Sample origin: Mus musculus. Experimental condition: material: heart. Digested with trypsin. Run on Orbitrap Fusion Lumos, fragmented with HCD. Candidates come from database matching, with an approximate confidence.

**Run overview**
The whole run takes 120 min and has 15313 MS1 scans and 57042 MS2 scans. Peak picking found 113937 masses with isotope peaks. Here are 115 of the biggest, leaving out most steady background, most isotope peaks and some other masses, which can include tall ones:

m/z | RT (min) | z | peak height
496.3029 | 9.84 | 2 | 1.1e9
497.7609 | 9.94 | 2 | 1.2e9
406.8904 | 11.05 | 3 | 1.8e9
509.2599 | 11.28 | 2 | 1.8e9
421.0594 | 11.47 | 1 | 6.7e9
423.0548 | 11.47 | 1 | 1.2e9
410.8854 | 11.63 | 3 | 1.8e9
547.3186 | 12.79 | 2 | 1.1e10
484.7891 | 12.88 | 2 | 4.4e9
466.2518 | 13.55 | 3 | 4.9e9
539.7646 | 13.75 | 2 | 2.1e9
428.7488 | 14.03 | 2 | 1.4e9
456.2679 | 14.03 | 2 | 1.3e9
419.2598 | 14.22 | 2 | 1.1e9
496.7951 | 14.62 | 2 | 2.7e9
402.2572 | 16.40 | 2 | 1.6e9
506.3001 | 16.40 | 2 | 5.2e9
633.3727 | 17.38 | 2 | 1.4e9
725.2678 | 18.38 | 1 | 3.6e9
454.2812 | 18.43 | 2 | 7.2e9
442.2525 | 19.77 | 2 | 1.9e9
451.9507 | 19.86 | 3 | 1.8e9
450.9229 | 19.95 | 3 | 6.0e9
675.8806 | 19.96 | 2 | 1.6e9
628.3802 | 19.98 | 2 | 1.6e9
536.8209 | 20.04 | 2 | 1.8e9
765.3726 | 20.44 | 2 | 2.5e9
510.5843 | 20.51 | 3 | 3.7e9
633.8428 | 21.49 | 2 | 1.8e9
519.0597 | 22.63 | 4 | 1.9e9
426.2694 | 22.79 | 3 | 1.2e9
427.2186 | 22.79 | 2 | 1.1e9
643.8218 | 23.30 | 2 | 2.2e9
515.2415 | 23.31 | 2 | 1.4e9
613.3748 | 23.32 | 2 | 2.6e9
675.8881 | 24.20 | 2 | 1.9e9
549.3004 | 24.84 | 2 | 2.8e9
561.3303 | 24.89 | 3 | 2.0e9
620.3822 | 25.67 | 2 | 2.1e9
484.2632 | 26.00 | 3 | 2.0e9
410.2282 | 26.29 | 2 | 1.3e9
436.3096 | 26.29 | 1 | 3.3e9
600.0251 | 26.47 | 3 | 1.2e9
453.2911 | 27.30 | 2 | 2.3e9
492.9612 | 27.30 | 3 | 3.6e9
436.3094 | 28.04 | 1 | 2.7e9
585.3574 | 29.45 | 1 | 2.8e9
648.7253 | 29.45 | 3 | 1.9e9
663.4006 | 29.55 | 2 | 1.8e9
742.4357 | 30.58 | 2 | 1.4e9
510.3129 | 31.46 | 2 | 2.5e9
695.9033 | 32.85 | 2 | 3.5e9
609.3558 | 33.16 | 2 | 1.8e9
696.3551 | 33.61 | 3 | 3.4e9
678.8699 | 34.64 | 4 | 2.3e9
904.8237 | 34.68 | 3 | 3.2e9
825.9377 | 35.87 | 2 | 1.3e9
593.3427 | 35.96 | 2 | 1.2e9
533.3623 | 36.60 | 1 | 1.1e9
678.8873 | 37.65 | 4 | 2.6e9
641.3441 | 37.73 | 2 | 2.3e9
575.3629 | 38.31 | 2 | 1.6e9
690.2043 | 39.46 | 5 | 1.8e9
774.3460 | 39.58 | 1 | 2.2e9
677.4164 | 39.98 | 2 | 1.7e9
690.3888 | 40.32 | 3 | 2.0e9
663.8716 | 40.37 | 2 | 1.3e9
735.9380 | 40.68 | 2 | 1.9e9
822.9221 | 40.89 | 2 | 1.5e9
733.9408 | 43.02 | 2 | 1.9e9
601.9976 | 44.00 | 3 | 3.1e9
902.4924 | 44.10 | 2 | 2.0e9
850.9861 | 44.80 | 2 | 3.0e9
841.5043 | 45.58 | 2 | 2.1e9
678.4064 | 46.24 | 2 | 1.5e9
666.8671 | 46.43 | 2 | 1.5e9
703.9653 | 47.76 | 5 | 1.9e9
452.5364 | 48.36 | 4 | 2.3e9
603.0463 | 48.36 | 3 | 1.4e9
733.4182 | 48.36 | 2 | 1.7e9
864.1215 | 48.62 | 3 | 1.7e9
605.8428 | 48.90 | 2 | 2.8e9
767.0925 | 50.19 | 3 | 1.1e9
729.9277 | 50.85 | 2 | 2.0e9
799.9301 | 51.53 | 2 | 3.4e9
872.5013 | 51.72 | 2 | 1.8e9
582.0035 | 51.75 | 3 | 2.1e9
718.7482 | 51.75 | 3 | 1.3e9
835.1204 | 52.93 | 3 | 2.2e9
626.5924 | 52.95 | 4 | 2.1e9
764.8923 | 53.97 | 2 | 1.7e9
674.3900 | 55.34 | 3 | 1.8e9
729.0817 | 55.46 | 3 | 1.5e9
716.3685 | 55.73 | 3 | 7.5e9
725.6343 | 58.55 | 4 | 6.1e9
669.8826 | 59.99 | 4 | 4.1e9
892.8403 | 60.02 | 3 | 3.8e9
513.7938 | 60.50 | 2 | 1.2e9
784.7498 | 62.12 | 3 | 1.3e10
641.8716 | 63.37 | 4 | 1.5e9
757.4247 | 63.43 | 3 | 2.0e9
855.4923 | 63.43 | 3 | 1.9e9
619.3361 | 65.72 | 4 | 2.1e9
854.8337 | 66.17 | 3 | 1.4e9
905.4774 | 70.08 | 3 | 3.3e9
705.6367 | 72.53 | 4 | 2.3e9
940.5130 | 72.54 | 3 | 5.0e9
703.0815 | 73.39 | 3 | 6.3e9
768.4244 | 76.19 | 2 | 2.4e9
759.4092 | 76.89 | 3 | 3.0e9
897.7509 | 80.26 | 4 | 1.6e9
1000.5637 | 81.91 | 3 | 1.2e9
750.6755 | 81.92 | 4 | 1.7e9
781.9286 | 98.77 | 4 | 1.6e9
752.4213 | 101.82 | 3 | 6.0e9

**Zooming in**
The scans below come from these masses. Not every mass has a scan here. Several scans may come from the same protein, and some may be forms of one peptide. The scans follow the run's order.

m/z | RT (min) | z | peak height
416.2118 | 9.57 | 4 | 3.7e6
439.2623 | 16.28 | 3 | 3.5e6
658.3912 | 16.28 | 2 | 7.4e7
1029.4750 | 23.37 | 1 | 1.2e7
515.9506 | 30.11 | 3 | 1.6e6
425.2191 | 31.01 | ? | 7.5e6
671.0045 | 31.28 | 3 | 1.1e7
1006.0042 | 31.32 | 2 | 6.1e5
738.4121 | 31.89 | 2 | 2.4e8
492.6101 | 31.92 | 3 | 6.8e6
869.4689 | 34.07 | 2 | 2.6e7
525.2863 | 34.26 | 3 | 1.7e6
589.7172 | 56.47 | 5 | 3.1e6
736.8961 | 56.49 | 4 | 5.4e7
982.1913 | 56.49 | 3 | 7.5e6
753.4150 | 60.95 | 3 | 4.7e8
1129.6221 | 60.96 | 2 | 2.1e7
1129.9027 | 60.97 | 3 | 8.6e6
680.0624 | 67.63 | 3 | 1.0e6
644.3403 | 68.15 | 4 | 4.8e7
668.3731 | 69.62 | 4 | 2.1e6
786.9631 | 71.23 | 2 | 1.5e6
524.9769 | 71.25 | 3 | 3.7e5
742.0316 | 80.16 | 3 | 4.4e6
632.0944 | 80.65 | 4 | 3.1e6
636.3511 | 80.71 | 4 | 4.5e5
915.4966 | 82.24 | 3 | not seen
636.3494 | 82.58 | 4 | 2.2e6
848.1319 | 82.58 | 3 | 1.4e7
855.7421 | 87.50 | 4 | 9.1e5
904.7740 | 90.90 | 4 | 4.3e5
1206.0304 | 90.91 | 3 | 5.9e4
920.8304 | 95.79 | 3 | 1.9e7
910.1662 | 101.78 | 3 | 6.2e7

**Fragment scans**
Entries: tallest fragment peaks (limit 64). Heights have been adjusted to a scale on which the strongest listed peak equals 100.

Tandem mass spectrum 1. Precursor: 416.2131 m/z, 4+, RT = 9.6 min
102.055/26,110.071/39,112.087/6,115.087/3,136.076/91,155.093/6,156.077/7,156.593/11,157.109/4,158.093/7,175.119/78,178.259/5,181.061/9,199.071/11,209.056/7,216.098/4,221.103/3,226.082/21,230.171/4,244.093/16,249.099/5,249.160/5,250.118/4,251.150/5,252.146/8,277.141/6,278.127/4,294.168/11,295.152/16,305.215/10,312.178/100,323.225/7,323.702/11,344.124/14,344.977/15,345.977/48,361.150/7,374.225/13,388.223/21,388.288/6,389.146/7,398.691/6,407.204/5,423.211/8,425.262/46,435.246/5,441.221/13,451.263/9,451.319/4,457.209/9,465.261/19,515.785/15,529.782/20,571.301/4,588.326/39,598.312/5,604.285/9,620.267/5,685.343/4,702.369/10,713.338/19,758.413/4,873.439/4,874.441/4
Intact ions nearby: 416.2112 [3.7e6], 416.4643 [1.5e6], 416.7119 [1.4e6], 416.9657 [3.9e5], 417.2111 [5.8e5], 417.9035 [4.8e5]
Interpretation: [TMTpro]-GQREPGEYEHR, very high
Source protein: Cell surface glycoprotein MUC18 (Mcam, Q8R2Y2)
What each peak is:
312.18: y2
136.08: Imm-Y
175.12: y1
110.07: Imm-H
102.06: Imm-E
388.22: b4^2
529.78: b7^2
465.26: b6^2
295.15: y2-NH3
441.22: y3
294.17: y2-H2O
156.59: y2^2
323.70: b3^2
305.22: tag ion
604.29: y4
423.21: y3-H2O
158.09: y1-NH3
112.09: Imm-R-NH3
157.11: y1-H2O
758.41: b4-NH3

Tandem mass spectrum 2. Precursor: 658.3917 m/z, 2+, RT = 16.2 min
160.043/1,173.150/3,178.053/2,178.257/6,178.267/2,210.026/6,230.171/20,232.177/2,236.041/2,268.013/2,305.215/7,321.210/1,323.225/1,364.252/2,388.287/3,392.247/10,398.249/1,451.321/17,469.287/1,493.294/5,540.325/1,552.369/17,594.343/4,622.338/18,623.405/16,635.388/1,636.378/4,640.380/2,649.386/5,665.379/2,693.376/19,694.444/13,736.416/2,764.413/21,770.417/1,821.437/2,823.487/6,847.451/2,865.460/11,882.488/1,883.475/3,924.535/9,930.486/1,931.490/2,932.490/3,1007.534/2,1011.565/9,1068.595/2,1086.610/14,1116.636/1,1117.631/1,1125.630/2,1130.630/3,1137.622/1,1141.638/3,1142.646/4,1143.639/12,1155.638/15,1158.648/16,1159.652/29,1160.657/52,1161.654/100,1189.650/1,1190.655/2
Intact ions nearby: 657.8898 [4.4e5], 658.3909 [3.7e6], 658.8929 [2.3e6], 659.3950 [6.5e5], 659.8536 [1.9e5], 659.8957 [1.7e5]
Interpretation: [TMTpro]-STEAATK[TMTpro], very high
Source protein: NADH-ubiquinone oxidoreductase chain 2 (mt-Nd2, P03893)
What each peak is:
764.41: b5
693.38: b4
622.34: b3
552.37: y2
451.32: y1
623.41: y3
694.44: y4
865.46: b6
392.25: b1
924.54: y6
305.22: tag ion
823.49: y5
493.29: b2
649.39: prec-H2O^2
594.34: a3
665.38: a4
736.42: a5
364.25: a1
847.45: b6-H2O

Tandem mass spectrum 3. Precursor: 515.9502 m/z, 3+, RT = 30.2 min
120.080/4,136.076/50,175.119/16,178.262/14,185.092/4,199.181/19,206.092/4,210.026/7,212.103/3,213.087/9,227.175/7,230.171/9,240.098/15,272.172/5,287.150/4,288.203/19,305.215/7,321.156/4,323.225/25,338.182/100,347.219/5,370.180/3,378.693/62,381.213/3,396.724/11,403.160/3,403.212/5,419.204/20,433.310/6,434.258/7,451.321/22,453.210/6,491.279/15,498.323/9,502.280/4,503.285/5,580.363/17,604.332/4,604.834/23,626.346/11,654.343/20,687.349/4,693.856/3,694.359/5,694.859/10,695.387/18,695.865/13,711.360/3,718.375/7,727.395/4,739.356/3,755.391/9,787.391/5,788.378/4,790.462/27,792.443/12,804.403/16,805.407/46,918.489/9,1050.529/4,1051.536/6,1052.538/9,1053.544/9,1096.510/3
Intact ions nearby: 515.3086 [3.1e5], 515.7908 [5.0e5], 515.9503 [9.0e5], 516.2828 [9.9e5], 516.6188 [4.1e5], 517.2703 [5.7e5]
Interpretation: K[TMTpro]LEDFRDYR, low; else [TMTpro]-KLEDFRDYR, very low
The peaks do not settle the modification site.
Source protein: Alpha-actinin-2 (Actn2, Q9JI91) (or a close relative), if the peptide is right
What each peak is for the first candidate:
338.18: y2
378.69: y5^2
136.08: Imm-Y
790.46: b4
604.83: b7^2
419.20: DFR internal
175.12: y1
305.22: tag ion
453.21: y3
120.08: Imm-F
321.16: y2-NH3
370.18: y5-NH3^2
1096.51: y8-NH3
739.36: y5-NH3

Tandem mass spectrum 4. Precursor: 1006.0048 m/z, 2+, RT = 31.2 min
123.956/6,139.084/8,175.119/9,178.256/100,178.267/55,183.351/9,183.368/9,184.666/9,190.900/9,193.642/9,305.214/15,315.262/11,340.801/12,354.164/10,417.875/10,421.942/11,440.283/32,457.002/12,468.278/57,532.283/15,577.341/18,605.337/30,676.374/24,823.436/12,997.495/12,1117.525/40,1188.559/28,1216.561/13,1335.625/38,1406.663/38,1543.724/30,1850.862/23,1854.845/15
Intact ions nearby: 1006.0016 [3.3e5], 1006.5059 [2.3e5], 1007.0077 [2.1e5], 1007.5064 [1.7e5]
Interpretation: [TMTpro]-YHAFAGAEQAETAANR, high
Source protein: Alpha-actinin-2 (Actn2, Q9JI91) (or a close relative)
What each peak is:
468.28: b1
1117.53: y11
1406.66: y14
1335.63: y13
440.28: a1
1543.72: y15
605.34: b2
1188.56: y12
676.37: b3
577.34: a2
532.28: y5
305.21: tag ion
997.50: prec-NH3^2
823.44: b4
175.12: y1

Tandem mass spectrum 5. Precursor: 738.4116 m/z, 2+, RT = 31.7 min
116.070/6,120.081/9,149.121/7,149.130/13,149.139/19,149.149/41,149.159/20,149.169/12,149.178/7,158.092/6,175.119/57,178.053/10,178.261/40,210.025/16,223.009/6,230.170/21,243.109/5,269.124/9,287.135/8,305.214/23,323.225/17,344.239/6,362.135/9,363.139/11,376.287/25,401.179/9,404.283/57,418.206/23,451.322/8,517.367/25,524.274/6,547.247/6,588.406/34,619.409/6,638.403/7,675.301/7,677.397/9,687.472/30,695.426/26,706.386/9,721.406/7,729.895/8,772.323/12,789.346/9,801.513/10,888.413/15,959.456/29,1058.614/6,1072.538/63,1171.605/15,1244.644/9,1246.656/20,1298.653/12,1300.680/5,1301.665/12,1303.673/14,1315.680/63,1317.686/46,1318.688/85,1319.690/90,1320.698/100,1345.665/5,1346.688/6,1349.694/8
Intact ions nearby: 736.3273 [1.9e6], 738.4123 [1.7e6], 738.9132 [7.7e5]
Interpretation: [TMTpro]-VLAVNQENER, very high
Source protein: Alpha-actinin-2 (Actn2, Q9JI91)
What each peak is:
1072.54: y9
404.28: b1
175.12: y1
588.41: b3
687.47: b4
959.46: y8
376.29: a1
517.37: b2
305.21: tag ion
418.21: y3
888.41: y7
772.32: y6-NH3
801.51: b5
789.35: y6
401.18: y3-NH3
287.14: y2-NH3
729.90: prec-NH3^2
675.30: y5
158.09: y1-NH3
1058.61: b7
547.25: y4

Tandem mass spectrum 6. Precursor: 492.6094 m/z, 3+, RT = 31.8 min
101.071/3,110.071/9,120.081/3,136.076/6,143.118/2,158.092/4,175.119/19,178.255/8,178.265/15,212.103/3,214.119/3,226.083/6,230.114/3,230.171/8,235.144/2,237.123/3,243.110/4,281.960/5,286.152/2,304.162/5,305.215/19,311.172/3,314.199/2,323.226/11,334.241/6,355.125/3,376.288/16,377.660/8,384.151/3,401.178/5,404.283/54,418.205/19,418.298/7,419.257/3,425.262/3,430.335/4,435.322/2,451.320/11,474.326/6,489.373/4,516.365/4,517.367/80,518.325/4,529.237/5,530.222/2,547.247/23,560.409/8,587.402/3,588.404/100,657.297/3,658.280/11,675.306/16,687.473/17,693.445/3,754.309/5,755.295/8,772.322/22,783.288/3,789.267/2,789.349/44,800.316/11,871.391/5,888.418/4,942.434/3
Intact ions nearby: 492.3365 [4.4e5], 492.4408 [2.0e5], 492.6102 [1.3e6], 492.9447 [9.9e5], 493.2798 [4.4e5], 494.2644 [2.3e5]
The same neutral mass as scan 5, in a different charge state and at about the same time. Recurring here: that scan's b3, b4, y1, y3, y4, y5, y6 and y7.
Interpretation: [TMTpro]-VLAVNQENER, very high
Source protein: Alpha-actinin-2 (Actn2, Q9JI91)
What each peak is:
588.40: b3
517.37: b2
404.28: b1
789.35: y6
547.25: y4
772.32: y6-NH3
418.21: y3
175.12: y1
305.22: tag ion
687.47: b4
675.31: y5
376.29: a1
658.28: y5-NH3
560.41: a3
401.18: y3-NH3
871.39: y7-NH3
529.24: y4-H2O
304.16: y2
888.42: y7
243.11: NQ internal
158.09: y1-NH3
489.37: a2
214.12: VN internal
942.43: y8-NH3
101.07: Imm-Q
657.30: y5-H2O
530.22: y4-NH3
286.15: y2-H2O

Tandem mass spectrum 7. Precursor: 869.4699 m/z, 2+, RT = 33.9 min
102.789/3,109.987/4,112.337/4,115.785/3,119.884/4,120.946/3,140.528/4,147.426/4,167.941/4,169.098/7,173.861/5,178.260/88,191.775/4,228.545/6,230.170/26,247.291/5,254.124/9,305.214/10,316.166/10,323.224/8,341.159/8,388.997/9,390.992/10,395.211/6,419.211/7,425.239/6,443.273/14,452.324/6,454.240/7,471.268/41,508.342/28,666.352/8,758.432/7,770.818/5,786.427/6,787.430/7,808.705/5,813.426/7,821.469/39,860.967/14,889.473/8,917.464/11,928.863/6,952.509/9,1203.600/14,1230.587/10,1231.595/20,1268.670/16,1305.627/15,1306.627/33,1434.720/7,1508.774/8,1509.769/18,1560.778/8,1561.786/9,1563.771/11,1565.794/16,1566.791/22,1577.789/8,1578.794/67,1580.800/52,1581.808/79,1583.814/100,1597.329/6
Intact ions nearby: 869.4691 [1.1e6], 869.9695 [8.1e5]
Interpretation: ISNRPAFMPSEGK[TMTpro], moderate
Source protein: Alpha-actinin-2 (Actn2, Q9JI91), if the peptide is right
What each peak is:
471.27: b4
821.47: y5
508.34: y2
443.27: a4
917.46: b8
1230.59: b11
305.21: tag ion
952.51: y6
889.47: a8
454.24: b4-NH3
758.43: a7
786.43: b7

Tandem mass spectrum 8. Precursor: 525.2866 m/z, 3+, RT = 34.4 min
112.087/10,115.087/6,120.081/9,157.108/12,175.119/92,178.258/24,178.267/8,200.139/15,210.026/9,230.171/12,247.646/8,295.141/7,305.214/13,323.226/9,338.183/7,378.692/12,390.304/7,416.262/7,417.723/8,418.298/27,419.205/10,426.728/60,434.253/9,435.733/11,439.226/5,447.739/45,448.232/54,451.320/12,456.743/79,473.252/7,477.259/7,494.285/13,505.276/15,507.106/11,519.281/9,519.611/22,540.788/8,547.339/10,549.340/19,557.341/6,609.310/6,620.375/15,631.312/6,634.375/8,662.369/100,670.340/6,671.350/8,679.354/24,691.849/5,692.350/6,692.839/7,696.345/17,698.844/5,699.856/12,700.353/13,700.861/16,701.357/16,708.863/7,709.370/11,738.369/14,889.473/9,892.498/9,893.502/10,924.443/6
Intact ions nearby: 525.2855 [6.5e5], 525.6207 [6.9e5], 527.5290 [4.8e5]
Interpretation: [TMTpro]-LEDFRDYRR, very high
Source protein: Alpha-actinin-2 (Actn2, Q9JI91) (or a close relative)
What each peak is:
662.37: b3
175.12: y1
456.74: y6^2
448.23: y6-NH3^2
447.74: y6-H2O^2
418.30: b1
519.61: prec-NH3^3
494.29: y3
305.21: tag ion
157.11: y1-H2O
419.21: DFR internal
112.09: Imm-R-NH3
547.34: b2
519.28: prec-H2O^3
120.08: Imm-F
634.38: a3
247.65: y3^2
540.79: b6^2
390.30: a1
477.26: y3-NH3
609.31: y4
692.35: b8-NH3^2 iso1
691.85: b8-NH3^2

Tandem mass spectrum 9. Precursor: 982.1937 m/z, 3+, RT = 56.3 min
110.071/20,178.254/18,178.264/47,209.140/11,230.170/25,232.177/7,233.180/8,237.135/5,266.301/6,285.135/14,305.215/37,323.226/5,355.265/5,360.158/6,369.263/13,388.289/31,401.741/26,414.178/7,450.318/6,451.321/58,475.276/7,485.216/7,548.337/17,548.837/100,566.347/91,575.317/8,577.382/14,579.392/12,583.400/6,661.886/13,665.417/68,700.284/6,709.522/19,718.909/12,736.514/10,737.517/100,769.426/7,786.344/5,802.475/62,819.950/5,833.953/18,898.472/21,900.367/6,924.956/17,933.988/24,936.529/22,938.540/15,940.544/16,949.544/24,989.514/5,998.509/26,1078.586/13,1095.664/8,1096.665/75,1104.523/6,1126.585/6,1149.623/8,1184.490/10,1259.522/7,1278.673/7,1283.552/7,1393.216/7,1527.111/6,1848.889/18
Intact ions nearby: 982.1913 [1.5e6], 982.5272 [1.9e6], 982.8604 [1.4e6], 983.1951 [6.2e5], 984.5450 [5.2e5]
Interpretation: [TMTpro]-K[TMTpro]PFDPENTEEAEFHVDK[TMTpro], very high
Source protein: Alpha-1-antitrypsin 1-2 (Serpina1b, P22599)
What each peak is:
548.84: b4^2
737.52: b1
566.35: y2
1096.67: b4
665.42: y3
802.48: y4
451.32: y1
305.22: tag ion
998.51: b12^2
401.74: y4^2
949.54: y5
933.99: b11^2
898.47: b10^2
110.07: Imm-H
709.52: a1
833.95: b9^2
1848.89: y13
924.96: y13^2
548.34: y2-H2O
285.14: FH internal
369.26: b1^2
661.89: b6^2
1078.59: y6
718.91: b7^2
209.14: HV-CO internal
1149.62: y7
575.32: y7^2
769.43: b8^2
475.28: y5^2
1278.67: y8
485.22: AEFH internal
414.18: EFH internal
360.16: PFD internal
1104.52: y16^2
700.28: PENTEE internal
989.51: b12-H2O^2
237.14: HV internal

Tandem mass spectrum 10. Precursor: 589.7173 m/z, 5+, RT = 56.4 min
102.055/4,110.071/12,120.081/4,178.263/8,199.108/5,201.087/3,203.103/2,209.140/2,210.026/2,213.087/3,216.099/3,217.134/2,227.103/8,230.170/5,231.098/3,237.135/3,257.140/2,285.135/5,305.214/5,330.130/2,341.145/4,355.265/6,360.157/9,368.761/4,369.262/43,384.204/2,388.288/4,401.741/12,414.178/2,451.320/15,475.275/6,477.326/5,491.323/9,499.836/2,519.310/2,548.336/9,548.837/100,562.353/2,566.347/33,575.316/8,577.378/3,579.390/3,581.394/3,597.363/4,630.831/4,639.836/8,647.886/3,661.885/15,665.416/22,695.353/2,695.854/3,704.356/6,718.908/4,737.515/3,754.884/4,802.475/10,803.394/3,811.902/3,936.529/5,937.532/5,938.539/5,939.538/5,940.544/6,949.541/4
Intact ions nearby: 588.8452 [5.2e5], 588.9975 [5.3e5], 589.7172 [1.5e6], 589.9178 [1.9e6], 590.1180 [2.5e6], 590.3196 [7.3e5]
The same neutral mass as scan 9, at another charge and at about the same time. The peaks in common include that scan's y1, y2, y3, y4, y4^2, y5, y5^2 and y7^2.
Interpretation: [TMTpro]-K[TMTpro]PFDPENTEEAEFHVDK[TMTpro], very high
Source protein: Alpha-1-antitrypsin 1-2 (Serpina1b, P22599)
What each peak is:
548.84: b4^2
369.26: b1^2
566.35: y2
665.42: y3
661.89: b6^2
451.32: y1
401.74: y4^2
110.07: Imm-H
802.48: y4
491.32: b3^2
360.16: PFD internal
548.34: y2-H2O
227.10: PE internal
639.84: y8^2
575.32: y7^2
475.28: y5^2
704.36: y9^2
305.21: tag ion
199.11: PE-CO internal
285.14: FH internal
102.06: Imm-E
718.91: b7^2
754.88: y10^2
597.36: b5^2
120.08: Imm-F
949.54: y5
341.15: PEN internal
630.83: y8-H2O^2
231.10: TE internal
216.10: NT internal
213.09: DP internal
811.90: y11^2
737.52: b1
237.14: HV internal
201.09: EA internal
695.85: y9-H2O^2 iso1
803.39: y11-NH3^2
695.35: y9-H2O^2
384.20: FHV internal
209.14: HV-CO internal
203.10: TE-CO internal
257.14: FH-CO internal
330.13: EEA internal
414.18: EFH internal

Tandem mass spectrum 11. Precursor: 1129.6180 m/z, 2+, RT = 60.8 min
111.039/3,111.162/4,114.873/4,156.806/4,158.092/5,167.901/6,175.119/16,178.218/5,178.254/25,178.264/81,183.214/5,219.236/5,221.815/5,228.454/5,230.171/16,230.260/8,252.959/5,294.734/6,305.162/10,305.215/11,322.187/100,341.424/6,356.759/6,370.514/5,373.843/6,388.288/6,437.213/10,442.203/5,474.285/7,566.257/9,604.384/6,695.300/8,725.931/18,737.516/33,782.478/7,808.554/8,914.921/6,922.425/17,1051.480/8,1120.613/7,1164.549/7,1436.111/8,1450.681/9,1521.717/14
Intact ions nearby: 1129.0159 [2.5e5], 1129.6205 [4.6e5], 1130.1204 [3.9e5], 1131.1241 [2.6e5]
Interpretation: [TMTpro]-K[TMTpro]AGTQIENIEEDFR, very high
Source protein: Alpha-actinin-2 (Actn2, Q9JI91) (or a close relative)
What each peak is:
322.19: y2
737.52: b1
725.93: b8^2
922.43: y7
175.12: y1
1521.72: y13
305.22: tag ion
437.21: y3
305.16: y2-NH3
566.26: y4
1450.68: y12
695.30: y5
808.55: b2
782.48: b9^2
1120.61: prec-H2O^2
1164.55: y9
158.09: y1-NH3

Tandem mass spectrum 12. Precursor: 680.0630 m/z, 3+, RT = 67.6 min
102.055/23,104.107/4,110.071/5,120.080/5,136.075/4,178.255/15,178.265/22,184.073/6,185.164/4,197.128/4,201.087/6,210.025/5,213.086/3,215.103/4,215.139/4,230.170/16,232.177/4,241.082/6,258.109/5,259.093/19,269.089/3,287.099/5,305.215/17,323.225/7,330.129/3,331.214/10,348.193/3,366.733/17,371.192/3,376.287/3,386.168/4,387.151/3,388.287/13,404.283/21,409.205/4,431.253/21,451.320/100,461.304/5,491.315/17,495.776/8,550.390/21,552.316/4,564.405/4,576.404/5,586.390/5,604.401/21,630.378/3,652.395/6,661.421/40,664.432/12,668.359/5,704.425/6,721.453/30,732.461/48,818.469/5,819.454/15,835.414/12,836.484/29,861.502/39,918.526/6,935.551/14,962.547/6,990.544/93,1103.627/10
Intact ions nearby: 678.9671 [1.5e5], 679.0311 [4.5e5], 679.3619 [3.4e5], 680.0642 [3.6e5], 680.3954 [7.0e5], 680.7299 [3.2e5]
Interpretation: [TMTpro]-VSIGAEEIVDGNVK[TMTpro], very high
Source protein: Alpha-actinin-2 (Actn2, Q9JI91) (or a close relative)
What each peak is:
451.32: y1
990.54: b7
732.46: b5
661.42: b4
861.50: b6
721.45: y4
836.48: y5
102.06: Imm-E
404.28: b1
550.39: y2
604.40: b3
259.09: EE internal
491.32: b2
305.22: tag ion
819.45: y5-NH3
935.55: y6
664.43: y3
1103.63: b8
241.08: EE-H2O internal
918.53: y6-NH3
201.09: AE internal
962.55: a7
704.43: y4-NH3
258.11: GAE internal
586.39: b3-H2O
287.10: DGN internal
818.47: y5-H2O
576.40: a3
215.10: VD internal
386.17: VDGN internal
387.15: GAEE internal
376.29: a1
371.19: IGAE internal
330.13: AEE internal

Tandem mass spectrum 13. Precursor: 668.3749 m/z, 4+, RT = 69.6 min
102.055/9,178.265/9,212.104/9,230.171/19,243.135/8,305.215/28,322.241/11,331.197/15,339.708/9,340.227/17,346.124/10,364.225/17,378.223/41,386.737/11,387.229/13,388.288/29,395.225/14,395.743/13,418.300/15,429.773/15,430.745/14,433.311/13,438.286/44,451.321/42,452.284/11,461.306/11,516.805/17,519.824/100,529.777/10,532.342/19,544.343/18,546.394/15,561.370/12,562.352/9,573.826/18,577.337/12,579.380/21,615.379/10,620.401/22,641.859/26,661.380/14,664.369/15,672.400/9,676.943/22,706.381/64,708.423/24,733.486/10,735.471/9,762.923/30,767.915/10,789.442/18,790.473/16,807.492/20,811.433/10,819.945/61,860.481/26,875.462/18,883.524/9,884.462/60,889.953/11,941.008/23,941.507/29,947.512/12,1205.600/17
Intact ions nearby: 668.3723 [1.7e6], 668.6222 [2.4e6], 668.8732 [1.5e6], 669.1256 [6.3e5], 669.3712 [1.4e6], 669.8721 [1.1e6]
Interpretation: K[TMTpro]AGTQIENIEEDFRNGLK[TMTpro], high
Source protein: Alpha-actinin-2 (Actn2, Q9JI91) (or a close relative)
What each peak is:
519.82: y6^2
706.38: y9^2
819.95: y11^2
884.46: y12^2
451.32: y1
762.92: y10^2
941.51: y13^2 iso1
305.22: tag ion
641.86: y8^2
941.01: y13^2
875.46: y12-H2O^2
544.34: b3-NH3
573.83: b8^2
516.81: b7^2
790.47: b5
546.39: y2-H2O
433.31: y1-H2O
395.74: b5^2
387.23: b5-NH3^2
561.37: b3
577.34: y7^2
452.28: b6^2
386.74: b5-H2O^2
811.43: y11-NH3^2
735.47: y4
102.06: Imm-E
243.14: IE internal

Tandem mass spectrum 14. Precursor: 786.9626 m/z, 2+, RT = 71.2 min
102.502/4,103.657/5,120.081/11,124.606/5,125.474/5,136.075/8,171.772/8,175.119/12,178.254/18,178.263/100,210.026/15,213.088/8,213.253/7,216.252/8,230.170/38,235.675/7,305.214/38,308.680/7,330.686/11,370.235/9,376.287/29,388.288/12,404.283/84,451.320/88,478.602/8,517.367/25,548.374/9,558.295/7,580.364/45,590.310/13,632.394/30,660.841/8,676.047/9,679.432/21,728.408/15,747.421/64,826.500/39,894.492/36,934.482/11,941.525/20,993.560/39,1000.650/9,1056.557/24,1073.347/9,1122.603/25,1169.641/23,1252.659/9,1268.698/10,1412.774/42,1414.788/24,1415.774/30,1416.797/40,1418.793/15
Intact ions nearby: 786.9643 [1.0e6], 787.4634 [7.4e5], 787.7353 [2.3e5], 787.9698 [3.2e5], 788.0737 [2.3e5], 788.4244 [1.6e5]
Interpretation: [TMTpro]-VIN[Deamidated]DFVEK[TMTpro], very high
Source protein: Alpha-1-antitrypsin 1-2 (Serpina1b, P22599) (or a close relative)
What each peak is:
451.32: y1
404.28: b1
747.42: b4
580.36: y2
826.50: y4
993.56: b6
305.21: tag ion
894.49: b5
632.39: b3
376.29: a1
1122.60: b7
517.37: b2
1056.56: y6
1169.64: y7
679.43: y3
941.53: y5
120.08: Imm-F

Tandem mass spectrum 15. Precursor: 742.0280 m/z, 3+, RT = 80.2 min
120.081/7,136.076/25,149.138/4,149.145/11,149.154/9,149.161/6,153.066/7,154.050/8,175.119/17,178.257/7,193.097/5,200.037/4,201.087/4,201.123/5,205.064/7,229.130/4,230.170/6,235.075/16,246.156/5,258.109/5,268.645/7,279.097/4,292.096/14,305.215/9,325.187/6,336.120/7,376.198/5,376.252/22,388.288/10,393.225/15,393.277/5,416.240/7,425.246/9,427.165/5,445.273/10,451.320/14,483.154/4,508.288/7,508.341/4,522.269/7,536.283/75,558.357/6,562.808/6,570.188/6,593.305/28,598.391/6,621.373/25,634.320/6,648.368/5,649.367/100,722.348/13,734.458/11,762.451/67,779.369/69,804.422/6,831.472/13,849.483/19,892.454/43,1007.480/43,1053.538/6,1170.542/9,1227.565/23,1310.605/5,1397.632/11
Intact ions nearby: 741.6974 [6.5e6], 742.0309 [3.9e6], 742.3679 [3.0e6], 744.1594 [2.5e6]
Interpretation: [TMTpro]-AC[Carbamidomethyl]LISM[Oxidation]GYDLGEAEFAR via the M+1 peak, high
Source protein: Alpha-actinin-2 (Actn2, Q9JI91)
What each peak is:
649.37: b3
536.28: b2
779.37: y7
762.45: b4
1007.48: y9
892.45: y8
593.31: y5
136.08: Imm-Y
621.37: a3
1227.57: y11
376.25: b1
849.48: b5
175.12: y1
235.08: SM[Oxidation] internal
393.23: y3
292.10: SM[Oxidation]G internal
831.47: b5-H2O
722.35: y6
1397.63: y13-CH4SO
734.46: a4
1170.54: y10
305.22: tag ion
120.08: Imm-F
522.27: y4
508.29: a2
205.06: M[Oxidation]G internal
336.12: GYD internal
1053.54: b7
246.16: y2
258.11: GEA internal
1310.61: y12-CH4SO
201.12: IS internal
376.20: y3-NH3
201.09: EA internal
229.13: y2-NH3
483.15: M[Oxidation]GYD internal
279.10: YD internal

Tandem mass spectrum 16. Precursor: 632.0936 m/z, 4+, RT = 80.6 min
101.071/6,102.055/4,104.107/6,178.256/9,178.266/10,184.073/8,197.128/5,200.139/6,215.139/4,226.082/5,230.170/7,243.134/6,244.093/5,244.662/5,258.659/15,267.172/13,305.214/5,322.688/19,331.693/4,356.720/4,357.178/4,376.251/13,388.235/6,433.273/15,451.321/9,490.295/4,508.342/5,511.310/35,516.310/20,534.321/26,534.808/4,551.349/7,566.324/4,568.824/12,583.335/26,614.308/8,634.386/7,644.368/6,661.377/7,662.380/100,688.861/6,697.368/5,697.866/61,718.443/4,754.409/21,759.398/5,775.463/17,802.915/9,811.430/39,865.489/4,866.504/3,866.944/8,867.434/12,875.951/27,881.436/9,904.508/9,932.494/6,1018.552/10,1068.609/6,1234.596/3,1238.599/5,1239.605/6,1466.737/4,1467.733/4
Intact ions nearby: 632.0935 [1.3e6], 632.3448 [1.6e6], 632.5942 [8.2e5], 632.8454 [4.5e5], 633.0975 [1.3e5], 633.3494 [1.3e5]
Interpretation: [TMTpro]-AGTQIENIEEDFRN[Ammonia-loss]GLK[TMTpro], moderate
Source protein: Alpha-actinin-2 (Actn2, Q9JI91) (or a close relative), if the peptide is right
What each peak is:
662.38: b4
697.87: y9^2
811.43: y11^2
511.31: y6^2
875.95: y12^2
534.32: b3
754.41: y10^2
516.31: b3-H2O
775.46: b5
433.27: b2
376.25: b1
568.82: y7^2
867.43: y12-NH3^2
1018.55: b7
451.32: y1
802.92: y11-NH3^2
904.51: b6
866.94: y12-H2O^2
634.39: a4
688.86: y9-H2O^2
932.49: y13^2
243.13: IE internal
101.07: Imm-Q
644.37: b4-H2O
305.21: tag ion
226.08: EN-H2O internal
244.09: EN internal
102.06: Imm-E
357.18: IEN internal
215.14: IE-CO internal
718.44: y4

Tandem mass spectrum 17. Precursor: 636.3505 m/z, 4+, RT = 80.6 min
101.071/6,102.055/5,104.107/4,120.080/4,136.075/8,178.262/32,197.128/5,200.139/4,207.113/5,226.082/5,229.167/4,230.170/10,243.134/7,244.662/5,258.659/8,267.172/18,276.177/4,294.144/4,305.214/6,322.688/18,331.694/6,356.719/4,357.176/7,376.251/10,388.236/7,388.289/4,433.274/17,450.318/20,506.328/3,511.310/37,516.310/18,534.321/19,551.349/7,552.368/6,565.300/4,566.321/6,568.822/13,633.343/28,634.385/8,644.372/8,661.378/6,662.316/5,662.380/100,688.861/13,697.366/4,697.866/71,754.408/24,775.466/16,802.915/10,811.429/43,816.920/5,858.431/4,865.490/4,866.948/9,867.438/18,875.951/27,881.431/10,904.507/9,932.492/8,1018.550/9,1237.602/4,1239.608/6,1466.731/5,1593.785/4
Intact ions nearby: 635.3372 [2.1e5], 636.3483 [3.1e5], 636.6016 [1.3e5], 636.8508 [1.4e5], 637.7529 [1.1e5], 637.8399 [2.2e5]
Interpretation: [TMTpro]-AGTQIENIEEDFRNGLK[TMTpro], high
Source protein: Alpha-actinin-2 (Actn2, Q9JI91) (or a close relative)
What each peak is:
662.38: b4
697.87: y9-NH3^2
811.43: y11-NH3^2
511.31: y6-NH3^2
633.34: y8-NH3^2
875.95: y12-NH3^2
754.41: y10-NH3^2
534.32: b3
516.31: b3-H2O
433.27: b2
775.47: b5
568.82: y7-NH3^2
376.25: b1
1018.55: b7
904.51: b6
634.39: a4
932.49: y13-NH3^2
644.37: b4-H2O
357.18: IEN internal
243.13: IE internal
101.07: Imm-Q
305.21: tag ion
102.06: Imm-E
120.08: Imm-F
506.33: a3

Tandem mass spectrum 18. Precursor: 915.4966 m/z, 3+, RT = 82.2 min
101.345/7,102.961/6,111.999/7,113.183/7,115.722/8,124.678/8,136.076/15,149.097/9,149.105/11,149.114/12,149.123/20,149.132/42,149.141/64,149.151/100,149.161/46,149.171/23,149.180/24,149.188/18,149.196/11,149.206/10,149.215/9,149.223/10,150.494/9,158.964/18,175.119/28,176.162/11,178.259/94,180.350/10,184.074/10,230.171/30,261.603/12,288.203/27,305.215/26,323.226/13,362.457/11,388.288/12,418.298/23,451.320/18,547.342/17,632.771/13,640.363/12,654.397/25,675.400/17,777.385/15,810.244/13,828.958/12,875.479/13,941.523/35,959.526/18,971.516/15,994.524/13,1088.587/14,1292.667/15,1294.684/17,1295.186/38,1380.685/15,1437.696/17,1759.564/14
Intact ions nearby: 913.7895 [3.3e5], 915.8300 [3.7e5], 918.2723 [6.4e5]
Interpretation: [TMTpro]-LEQAEK[TMTpro]GYEEW[Oxidation]LLNEIR, high
Source protein: Alpha-actinin-2 (Actn2, Q9JI91) (or a close relative)
What each peak is:
941.52: y7-H2O
175.12: y1
288.20: y2
305.22: tag ion
654.40: b6^2
418.30: b1
959.53: y7
675.40: b3
547.34: b2
1437.70: y11
1380.69: y10
136.08: Imm-Y
1088.59: y8
994.52: b11^2
875.48: b5
828.96: b9^2

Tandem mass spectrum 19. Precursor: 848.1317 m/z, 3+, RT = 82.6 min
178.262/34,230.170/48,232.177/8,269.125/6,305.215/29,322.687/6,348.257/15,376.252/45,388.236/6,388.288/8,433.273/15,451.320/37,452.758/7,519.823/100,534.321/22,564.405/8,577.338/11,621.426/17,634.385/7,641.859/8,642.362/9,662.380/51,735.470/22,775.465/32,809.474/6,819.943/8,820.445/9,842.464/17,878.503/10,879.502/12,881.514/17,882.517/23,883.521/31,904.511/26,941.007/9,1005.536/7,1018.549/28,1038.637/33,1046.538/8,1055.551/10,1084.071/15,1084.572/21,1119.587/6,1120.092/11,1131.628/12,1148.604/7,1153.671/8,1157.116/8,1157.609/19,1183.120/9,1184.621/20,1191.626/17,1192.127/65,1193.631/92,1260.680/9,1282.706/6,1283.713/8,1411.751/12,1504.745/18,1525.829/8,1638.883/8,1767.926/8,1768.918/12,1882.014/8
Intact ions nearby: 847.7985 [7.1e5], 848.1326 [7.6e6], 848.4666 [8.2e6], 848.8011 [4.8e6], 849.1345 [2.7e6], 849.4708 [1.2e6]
Same neutral mass as scan 17, in a different charge state, but 2 min later. Shared peaks include that scan's b1, b2, b3, b4, b5, b6 and b7.
Interpretation: [TMTpro]-AGTQIENIEEDFRNGLK[TMTpro], very high
Source protein: Alpha-actinin-2 (Actn2, Q9JI91) (or a close relative)
What each peak is:
519.82: y6^2
662.38: b4
376.25: b1
451.32: y1
1038.64: y6
775.47: b5
305.22: tag ion
1018.55: b7
904.51: b6
735.47: y4
534.32: b3
1084.57: y16^2 iso1
1504.75: b11
621.43: y3
348.26: a1
1084.07: y16^2
433.27: b2
1768.92: y12 iso1
1131.63: b8
1411.75: y9
577.34: y7^2
1055.55: y15^2
820.45: y11^2 iso1
642.36: y8^2 iso1
941.01: y13^2
1260.68: b9
641.86: y8^2
564.41: y2
819.94: y11^2
1767.93: y12
1153.67: y7
1638.88: y11
1283.71: y8 iso1
1046.54: b16^2
634.39: a4
1282.71: y8

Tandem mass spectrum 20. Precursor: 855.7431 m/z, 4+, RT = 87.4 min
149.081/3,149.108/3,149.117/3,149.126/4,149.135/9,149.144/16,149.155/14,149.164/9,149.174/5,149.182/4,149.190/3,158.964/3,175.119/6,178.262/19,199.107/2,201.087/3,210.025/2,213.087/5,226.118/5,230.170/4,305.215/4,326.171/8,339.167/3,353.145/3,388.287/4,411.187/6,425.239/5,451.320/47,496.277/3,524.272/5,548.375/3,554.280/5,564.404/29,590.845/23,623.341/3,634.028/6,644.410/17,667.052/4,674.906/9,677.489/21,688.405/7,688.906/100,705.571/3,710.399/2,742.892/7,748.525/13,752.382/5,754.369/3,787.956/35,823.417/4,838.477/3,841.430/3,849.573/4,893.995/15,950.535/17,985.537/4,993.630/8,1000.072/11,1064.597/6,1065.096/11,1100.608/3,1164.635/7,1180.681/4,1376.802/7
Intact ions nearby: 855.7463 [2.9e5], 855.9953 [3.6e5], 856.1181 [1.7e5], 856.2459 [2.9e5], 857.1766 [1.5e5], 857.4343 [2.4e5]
Interpretation: [TMTpro]-GEEK[TMTpro]QPVPTPDLVEAEVGSTALLK[TMTpro], very high
Source protein: Cell surface glycoprotein MUC18 (Mcam, Q8R2Y2)
What each peak is:
688.91: b7^2
451.32: y1
787.96: b9^2
564.40: y2
590.85: b5^2
677.49: y3
950.54: b12^2
894.00: b11^2
748.53: y4
1000.07: b13^2
1065.10: b14^2 iso1
993.63: y7
326.17: PDL internal
1164.64: b16^2
1376.80: b7
1064.60: b14^2
411.19: PTPD internal
213.09: PD internal
524.27: PTPDL internal
425.24: PDLV internal
554.28: PDLVE internal
226.12: QP internal
305.22: tag ion
849.57: y5
1180.68: b5
201.09: EA internal
623.34: PTPDLV internal
199.11: PT internal

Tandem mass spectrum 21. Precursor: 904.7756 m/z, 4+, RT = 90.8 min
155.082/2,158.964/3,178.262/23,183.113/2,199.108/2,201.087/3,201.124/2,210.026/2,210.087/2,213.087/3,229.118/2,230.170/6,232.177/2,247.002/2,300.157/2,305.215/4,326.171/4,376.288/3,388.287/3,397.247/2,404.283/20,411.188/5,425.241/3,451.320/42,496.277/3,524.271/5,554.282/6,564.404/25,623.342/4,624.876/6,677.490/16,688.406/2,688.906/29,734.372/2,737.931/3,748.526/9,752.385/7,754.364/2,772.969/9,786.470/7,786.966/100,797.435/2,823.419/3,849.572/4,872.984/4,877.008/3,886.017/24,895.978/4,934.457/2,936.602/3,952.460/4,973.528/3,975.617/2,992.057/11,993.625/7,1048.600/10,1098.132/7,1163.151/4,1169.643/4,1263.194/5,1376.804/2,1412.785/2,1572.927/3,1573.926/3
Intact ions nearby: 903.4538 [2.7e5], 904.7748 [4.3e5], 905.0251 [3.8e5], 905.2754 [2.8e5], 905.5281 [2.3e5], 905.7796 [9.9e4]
Relative to scan 20, this peptide measures about 196.13 Da heavier. Shared peaks include scan 20's y1, y2, y3, y4, y5 and y7. Shifted by that mass, divided by the ion's charge: that scan's b5 to 1376.80 (b7 here), b5^2 to 688.91 (b7^2 here), b7 to 1572.93 (b9 here), b7^2 to 786.97 (b9^2 here), b9^2 to 886.02 (b11^2 here).
Interpretation: [TMTpro]-VPGEEK[TMTpro]QPVPTPDLVEAEVGSTALLK[TMTpro], very high
Source protein: Cell surface glycoprotein MUC18 (Mcam, Q8R2Y2)
What each peak is:
786.97: b9^2
451.32: y1
688.91: b7^2
564.40: y2
886.02: b11^2
404.28: b1
677.49: y3
992.06: b13^2
1048.60: b14^2
748.53: y4
1098.13: b15^2
993.63: y7
624.88: b6^2
554.28: PDLVE internal
411.19: PTPD internal
524.27: PTPDL internal
326.17: PDL internal
623.34: PTPDLV internal
849.57: y5
305.22: tag ion
213.09: PD internal
1573.93: b9 iso1
376.29: a1
936.60: y6
1572.93: b9
425.24: PDLV internal
973.53: PGEEK[TMTpro]Q internal
201.09: EA internal
877.01: b11-H2O^2
975.62: y7-H2O
1376.80: b7
229.12: DL internal
300.16: VEA internal
199.11: PT internal
201.12: DL-CO internal
155.08: PG internal

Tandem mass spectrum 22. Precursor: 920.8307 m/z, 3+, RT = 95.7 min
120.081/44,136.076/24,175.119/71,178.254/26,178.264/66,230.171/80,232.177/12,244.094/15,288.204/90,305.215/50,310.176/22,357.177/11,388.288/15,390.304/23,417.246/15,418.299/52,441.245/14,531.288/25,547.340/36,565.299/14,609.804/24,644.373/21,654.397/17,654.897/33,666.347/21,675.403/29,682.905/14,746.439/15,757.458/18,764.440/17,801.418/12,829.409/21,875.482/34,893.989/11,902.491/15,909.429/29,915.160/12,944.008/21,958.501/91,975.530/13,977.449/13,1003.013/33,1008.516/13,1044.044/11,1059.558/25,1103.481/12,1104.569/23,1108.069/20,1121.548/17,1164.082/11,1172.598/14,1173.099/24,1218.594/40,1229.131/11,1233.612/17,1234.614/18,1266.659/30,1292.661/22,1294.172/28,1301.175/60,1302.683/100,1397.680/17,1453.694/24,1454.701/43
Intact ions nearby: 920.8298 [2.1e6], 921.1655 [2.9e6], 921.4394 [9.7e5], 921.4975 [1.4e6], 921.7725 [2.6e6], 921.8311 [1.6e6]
Against scan 18, the neutral mass is about 16.00 Da heavier. Recurring here: scan 18's b1, b2, b3, b5, b6^2, y1 and y2. Moved by the same mass: scan 18's y7 to 975.53, y8 to 1104.57, y11 to 1453.69.
Interpretation: [TMTpro]-LEQAEK[TMTpro]GYEEW[Dioxidation]LLNEIR, high
Source protein: Alpha-actinin-2 (Actn2, Q9JI91) (or a close relative)
What each peak is:
958.50: y7-NH3
288.20: y2
175.12: y1
418.30: b1
305.22: tag ion
547.34: b2
875.48: b5
675.40: b3
531.29: y4
136.08: Imm-Y
1453.69: y11
1104.57: y8
390.30: a1
644.37: y5
1234.61: y9 iso1
757.46: y6
1233.61: y9
654.40: b6^2
764.44: b8^2
746.44: b4
417.25: y3
682.91: b7^2
975.53: y7
915.16: prec-NH3^3
357.18: LNE internal

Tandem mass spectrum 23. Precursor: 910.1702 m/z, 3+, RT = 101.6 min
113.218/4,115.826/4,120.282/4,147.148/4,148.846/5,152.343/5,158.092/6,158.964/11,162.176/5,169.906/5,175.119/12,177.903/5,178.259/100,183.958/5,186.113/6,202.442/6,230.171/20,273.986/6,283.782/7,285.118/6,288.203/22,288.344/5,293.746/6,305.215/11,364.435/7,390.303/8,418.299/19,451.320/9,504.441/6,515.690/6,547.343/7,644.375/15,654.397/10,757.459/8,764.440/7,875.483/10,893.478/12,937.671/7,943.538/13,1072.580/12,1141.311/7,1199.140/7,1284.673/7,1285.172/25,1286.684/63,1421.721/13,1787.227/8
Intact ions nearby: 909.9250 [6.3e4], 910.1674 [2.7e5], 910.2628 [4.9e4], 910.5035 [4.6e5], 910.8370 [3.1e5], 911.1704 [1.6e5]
Against scan 18, this peptide measures about 15.98 Da lighter. Recurring here: that scan's b1, b2, b5, b6^2, y1 and y2. Shifted by that mass: scan 18's y7 to 943.54, y11 to 1421.72.
Interpretation: [TMTpro]-LEQAEK[TMTpro]GYEEWLLNEIR, very high
Source protein: Alpha-actinin-2 (Actn2, Q9JI91) (or a close relative)
What each peak is:
288.20: y2
418.30: b1
644.38: y5
943.54: y7
1421.72: y11
175.12: y1
1072.58: y8
893.48: b10^2
305.22: tag ion
654.40: b6^2
875.48: b5
390.30: a1
757.46: y6
764.44: b8^2
547.34: b2
158.09: y1-NH3

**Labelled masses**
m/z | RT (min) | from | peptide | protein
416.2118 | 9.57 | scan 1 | [TMTpro]-GQREPGEYEHR | Mcam
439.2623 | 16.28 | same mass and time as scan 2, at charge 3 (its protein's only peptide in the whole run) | [TMTpro]-STEAATK[TMTpro] | mt-Nd2 (rests on one peptide)
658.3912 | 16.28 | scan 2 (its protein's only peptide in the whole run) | [TMTpro]-STEAATK[TMTpro] | mt-Nd2 (rests on one peptide)
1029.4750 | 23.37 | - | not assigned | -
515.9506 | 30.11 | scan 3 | K[TMTpro]LEDFRDYR (uncertain) | Actn2 (or a close relative), if the peptide is right
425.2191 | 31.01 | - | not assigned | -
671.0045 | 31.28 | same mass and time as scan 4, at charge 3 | [TMTpro]-YHAFAGAEQAETAANR | Actn2 (or a close relative)
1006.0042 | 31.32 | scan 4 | [TMTpro]-YHAFAGAEQAETAANR | Actn2 (or a close relative)
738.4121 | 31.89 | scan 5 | [TMTpro]-VLAVNQENER | Actn2
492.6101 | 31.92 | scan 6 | [TMTpro]-VLAVNQENER | Actn2
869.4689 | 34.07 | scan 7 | ISNRPAFMPSEGK[TMTpro] (uncertain) | Actn2, if the peptide is right
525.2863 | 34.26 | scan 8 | [TMTpro]-LEDFRDYRR | Actn2 (or a close relative)
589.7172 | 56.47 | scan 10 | [TMTpro]-K[TMTpro]PFDPENTEEAEFHVDK[TMTpro] | Serpina1b
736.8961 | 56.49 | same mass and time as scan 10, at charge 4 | [TMTpro]-K[TMTpro]PFDPENTEEAEFHVDK[TMTpro] | Serpina1b
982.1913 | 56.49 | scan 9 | [TMTpro]-K[TMTpro]PFDPENTEEAEFHVDK[TMTpro] | Serpina1b
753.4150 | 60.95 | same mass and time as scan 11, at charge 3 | [TMTpro]-K[TMTpro]AGTQIENIEEDFR | Actn2 (or a close relative)
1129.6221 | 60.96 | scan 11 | [TMTpro]-K[TMTpro]AGTQIENIEEDFR | Actn2 (or a close relative)
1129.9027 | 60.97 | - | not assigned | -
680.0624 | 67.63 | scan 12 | [TMTpro]-VSIGAEEIVDGNVK[TMTpro] | Actn2 (or a close relative)
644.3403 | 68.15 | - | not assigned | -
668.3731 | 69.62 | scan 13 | K[TMTpro]AGTQIENIEEDFRNGLK[TMTpro] | Actn2 (or a close relative)
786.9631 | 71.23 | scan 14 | [TMTpro]-VIN[Deamidated]DFVEK[TMTpro] | Serpina1b (or a close relative)
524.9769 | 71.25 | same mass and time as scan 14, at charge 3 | [TMTpro]-VIN[Deamidated]DFVEK[TMTpro] | Serpina1b (or a close relative)
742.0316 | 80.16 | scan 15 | [TMTpro]-AC[Carbamidomethyl]LISM[Oxidation]GYDLGEAEFAR via the M+1 peak | Actn2
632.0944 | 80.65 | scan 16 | [TMTpro]-AGTQIENIEEDFRN[Ammonia-loss]GLK[TMTpro] (uncertain) | Actn2 (or a close relative), if the peptide is right
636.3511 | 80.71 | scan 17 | [TMTpro]-AGTQIENIEEDFRNGLK[TMTpro] | Actn2 (or a close relative)
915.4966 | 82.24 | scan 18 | [TMTpro]-LEQAEK[TMTpro]GYEEW[Oxidation]LLNEIR | Actn2 (or a close relative)
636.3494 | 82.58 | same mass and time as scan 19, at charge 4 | [TMTpro]-AGTQIENIEEDFRNGLK[TMTpro] | Actn2 (or a close relative)
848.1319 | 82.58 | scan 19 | [TMTpro]-AGTQIENIEEDFRNGLK[TMTpro] | Actn2 (or a close relative)
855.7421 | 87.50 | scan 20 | [TMTpro]-GEEK[TMTpro]QPVPTPDLVEAEVGSTALLK[TMTpro] | Mcam
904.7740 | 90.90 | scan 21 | [TMTpro]-VPGEEK[TMTpro]QPVPTPDLVEAEVGSTALLK[TMTpro] | Mcam
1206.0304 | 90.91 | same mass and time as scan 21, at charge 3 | [TMTpro]-VPGEEK[TMTpro]QPVPTPDLVEAEVGSTALLK[TMTpro] | Mcam
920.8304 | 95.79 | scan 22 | [TMTpro]-LEQAEK[TMTpro]GYEEW[Dioxidation]LLNEIR | Actn2 (or a close relative)
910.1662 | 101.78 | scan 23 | [TMTpro]-LEQAEK[TMTpro]GYEEWLLNEIR | Actn2 (or a close relative)

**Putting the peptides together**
- Scans 1, 20 and 21: 3 peptides of Cell surface glycoprotein MUC18 (Mcam, Q8R2Y2). These scans cover residues 24-49 and 83-93 of its 648 residues.
- Scans 4, 5, 6, 8, 11, 12, 13, 15, 17, 18, 19, 22 and 23: 9 peptides of Alpha-actinin-2 (Actn2, Q9JI91). These scans cover residues 54-71, 115-128, 253-268, 272-281, 320-328, 378-394 and 780-796 of its 894 residues. 7 of the peptides could also come from a close relative. Scans 3, 7 and 16 may belong here too.
- Scans 9, 10 and 14: 2 peptides of Alpha-1-antitrypsin 1-2 (Serpina1b, P22599). These scans cover residues 174-181 and 214-230 of its 413 residues. 1 of the peptides could also come from a close relative.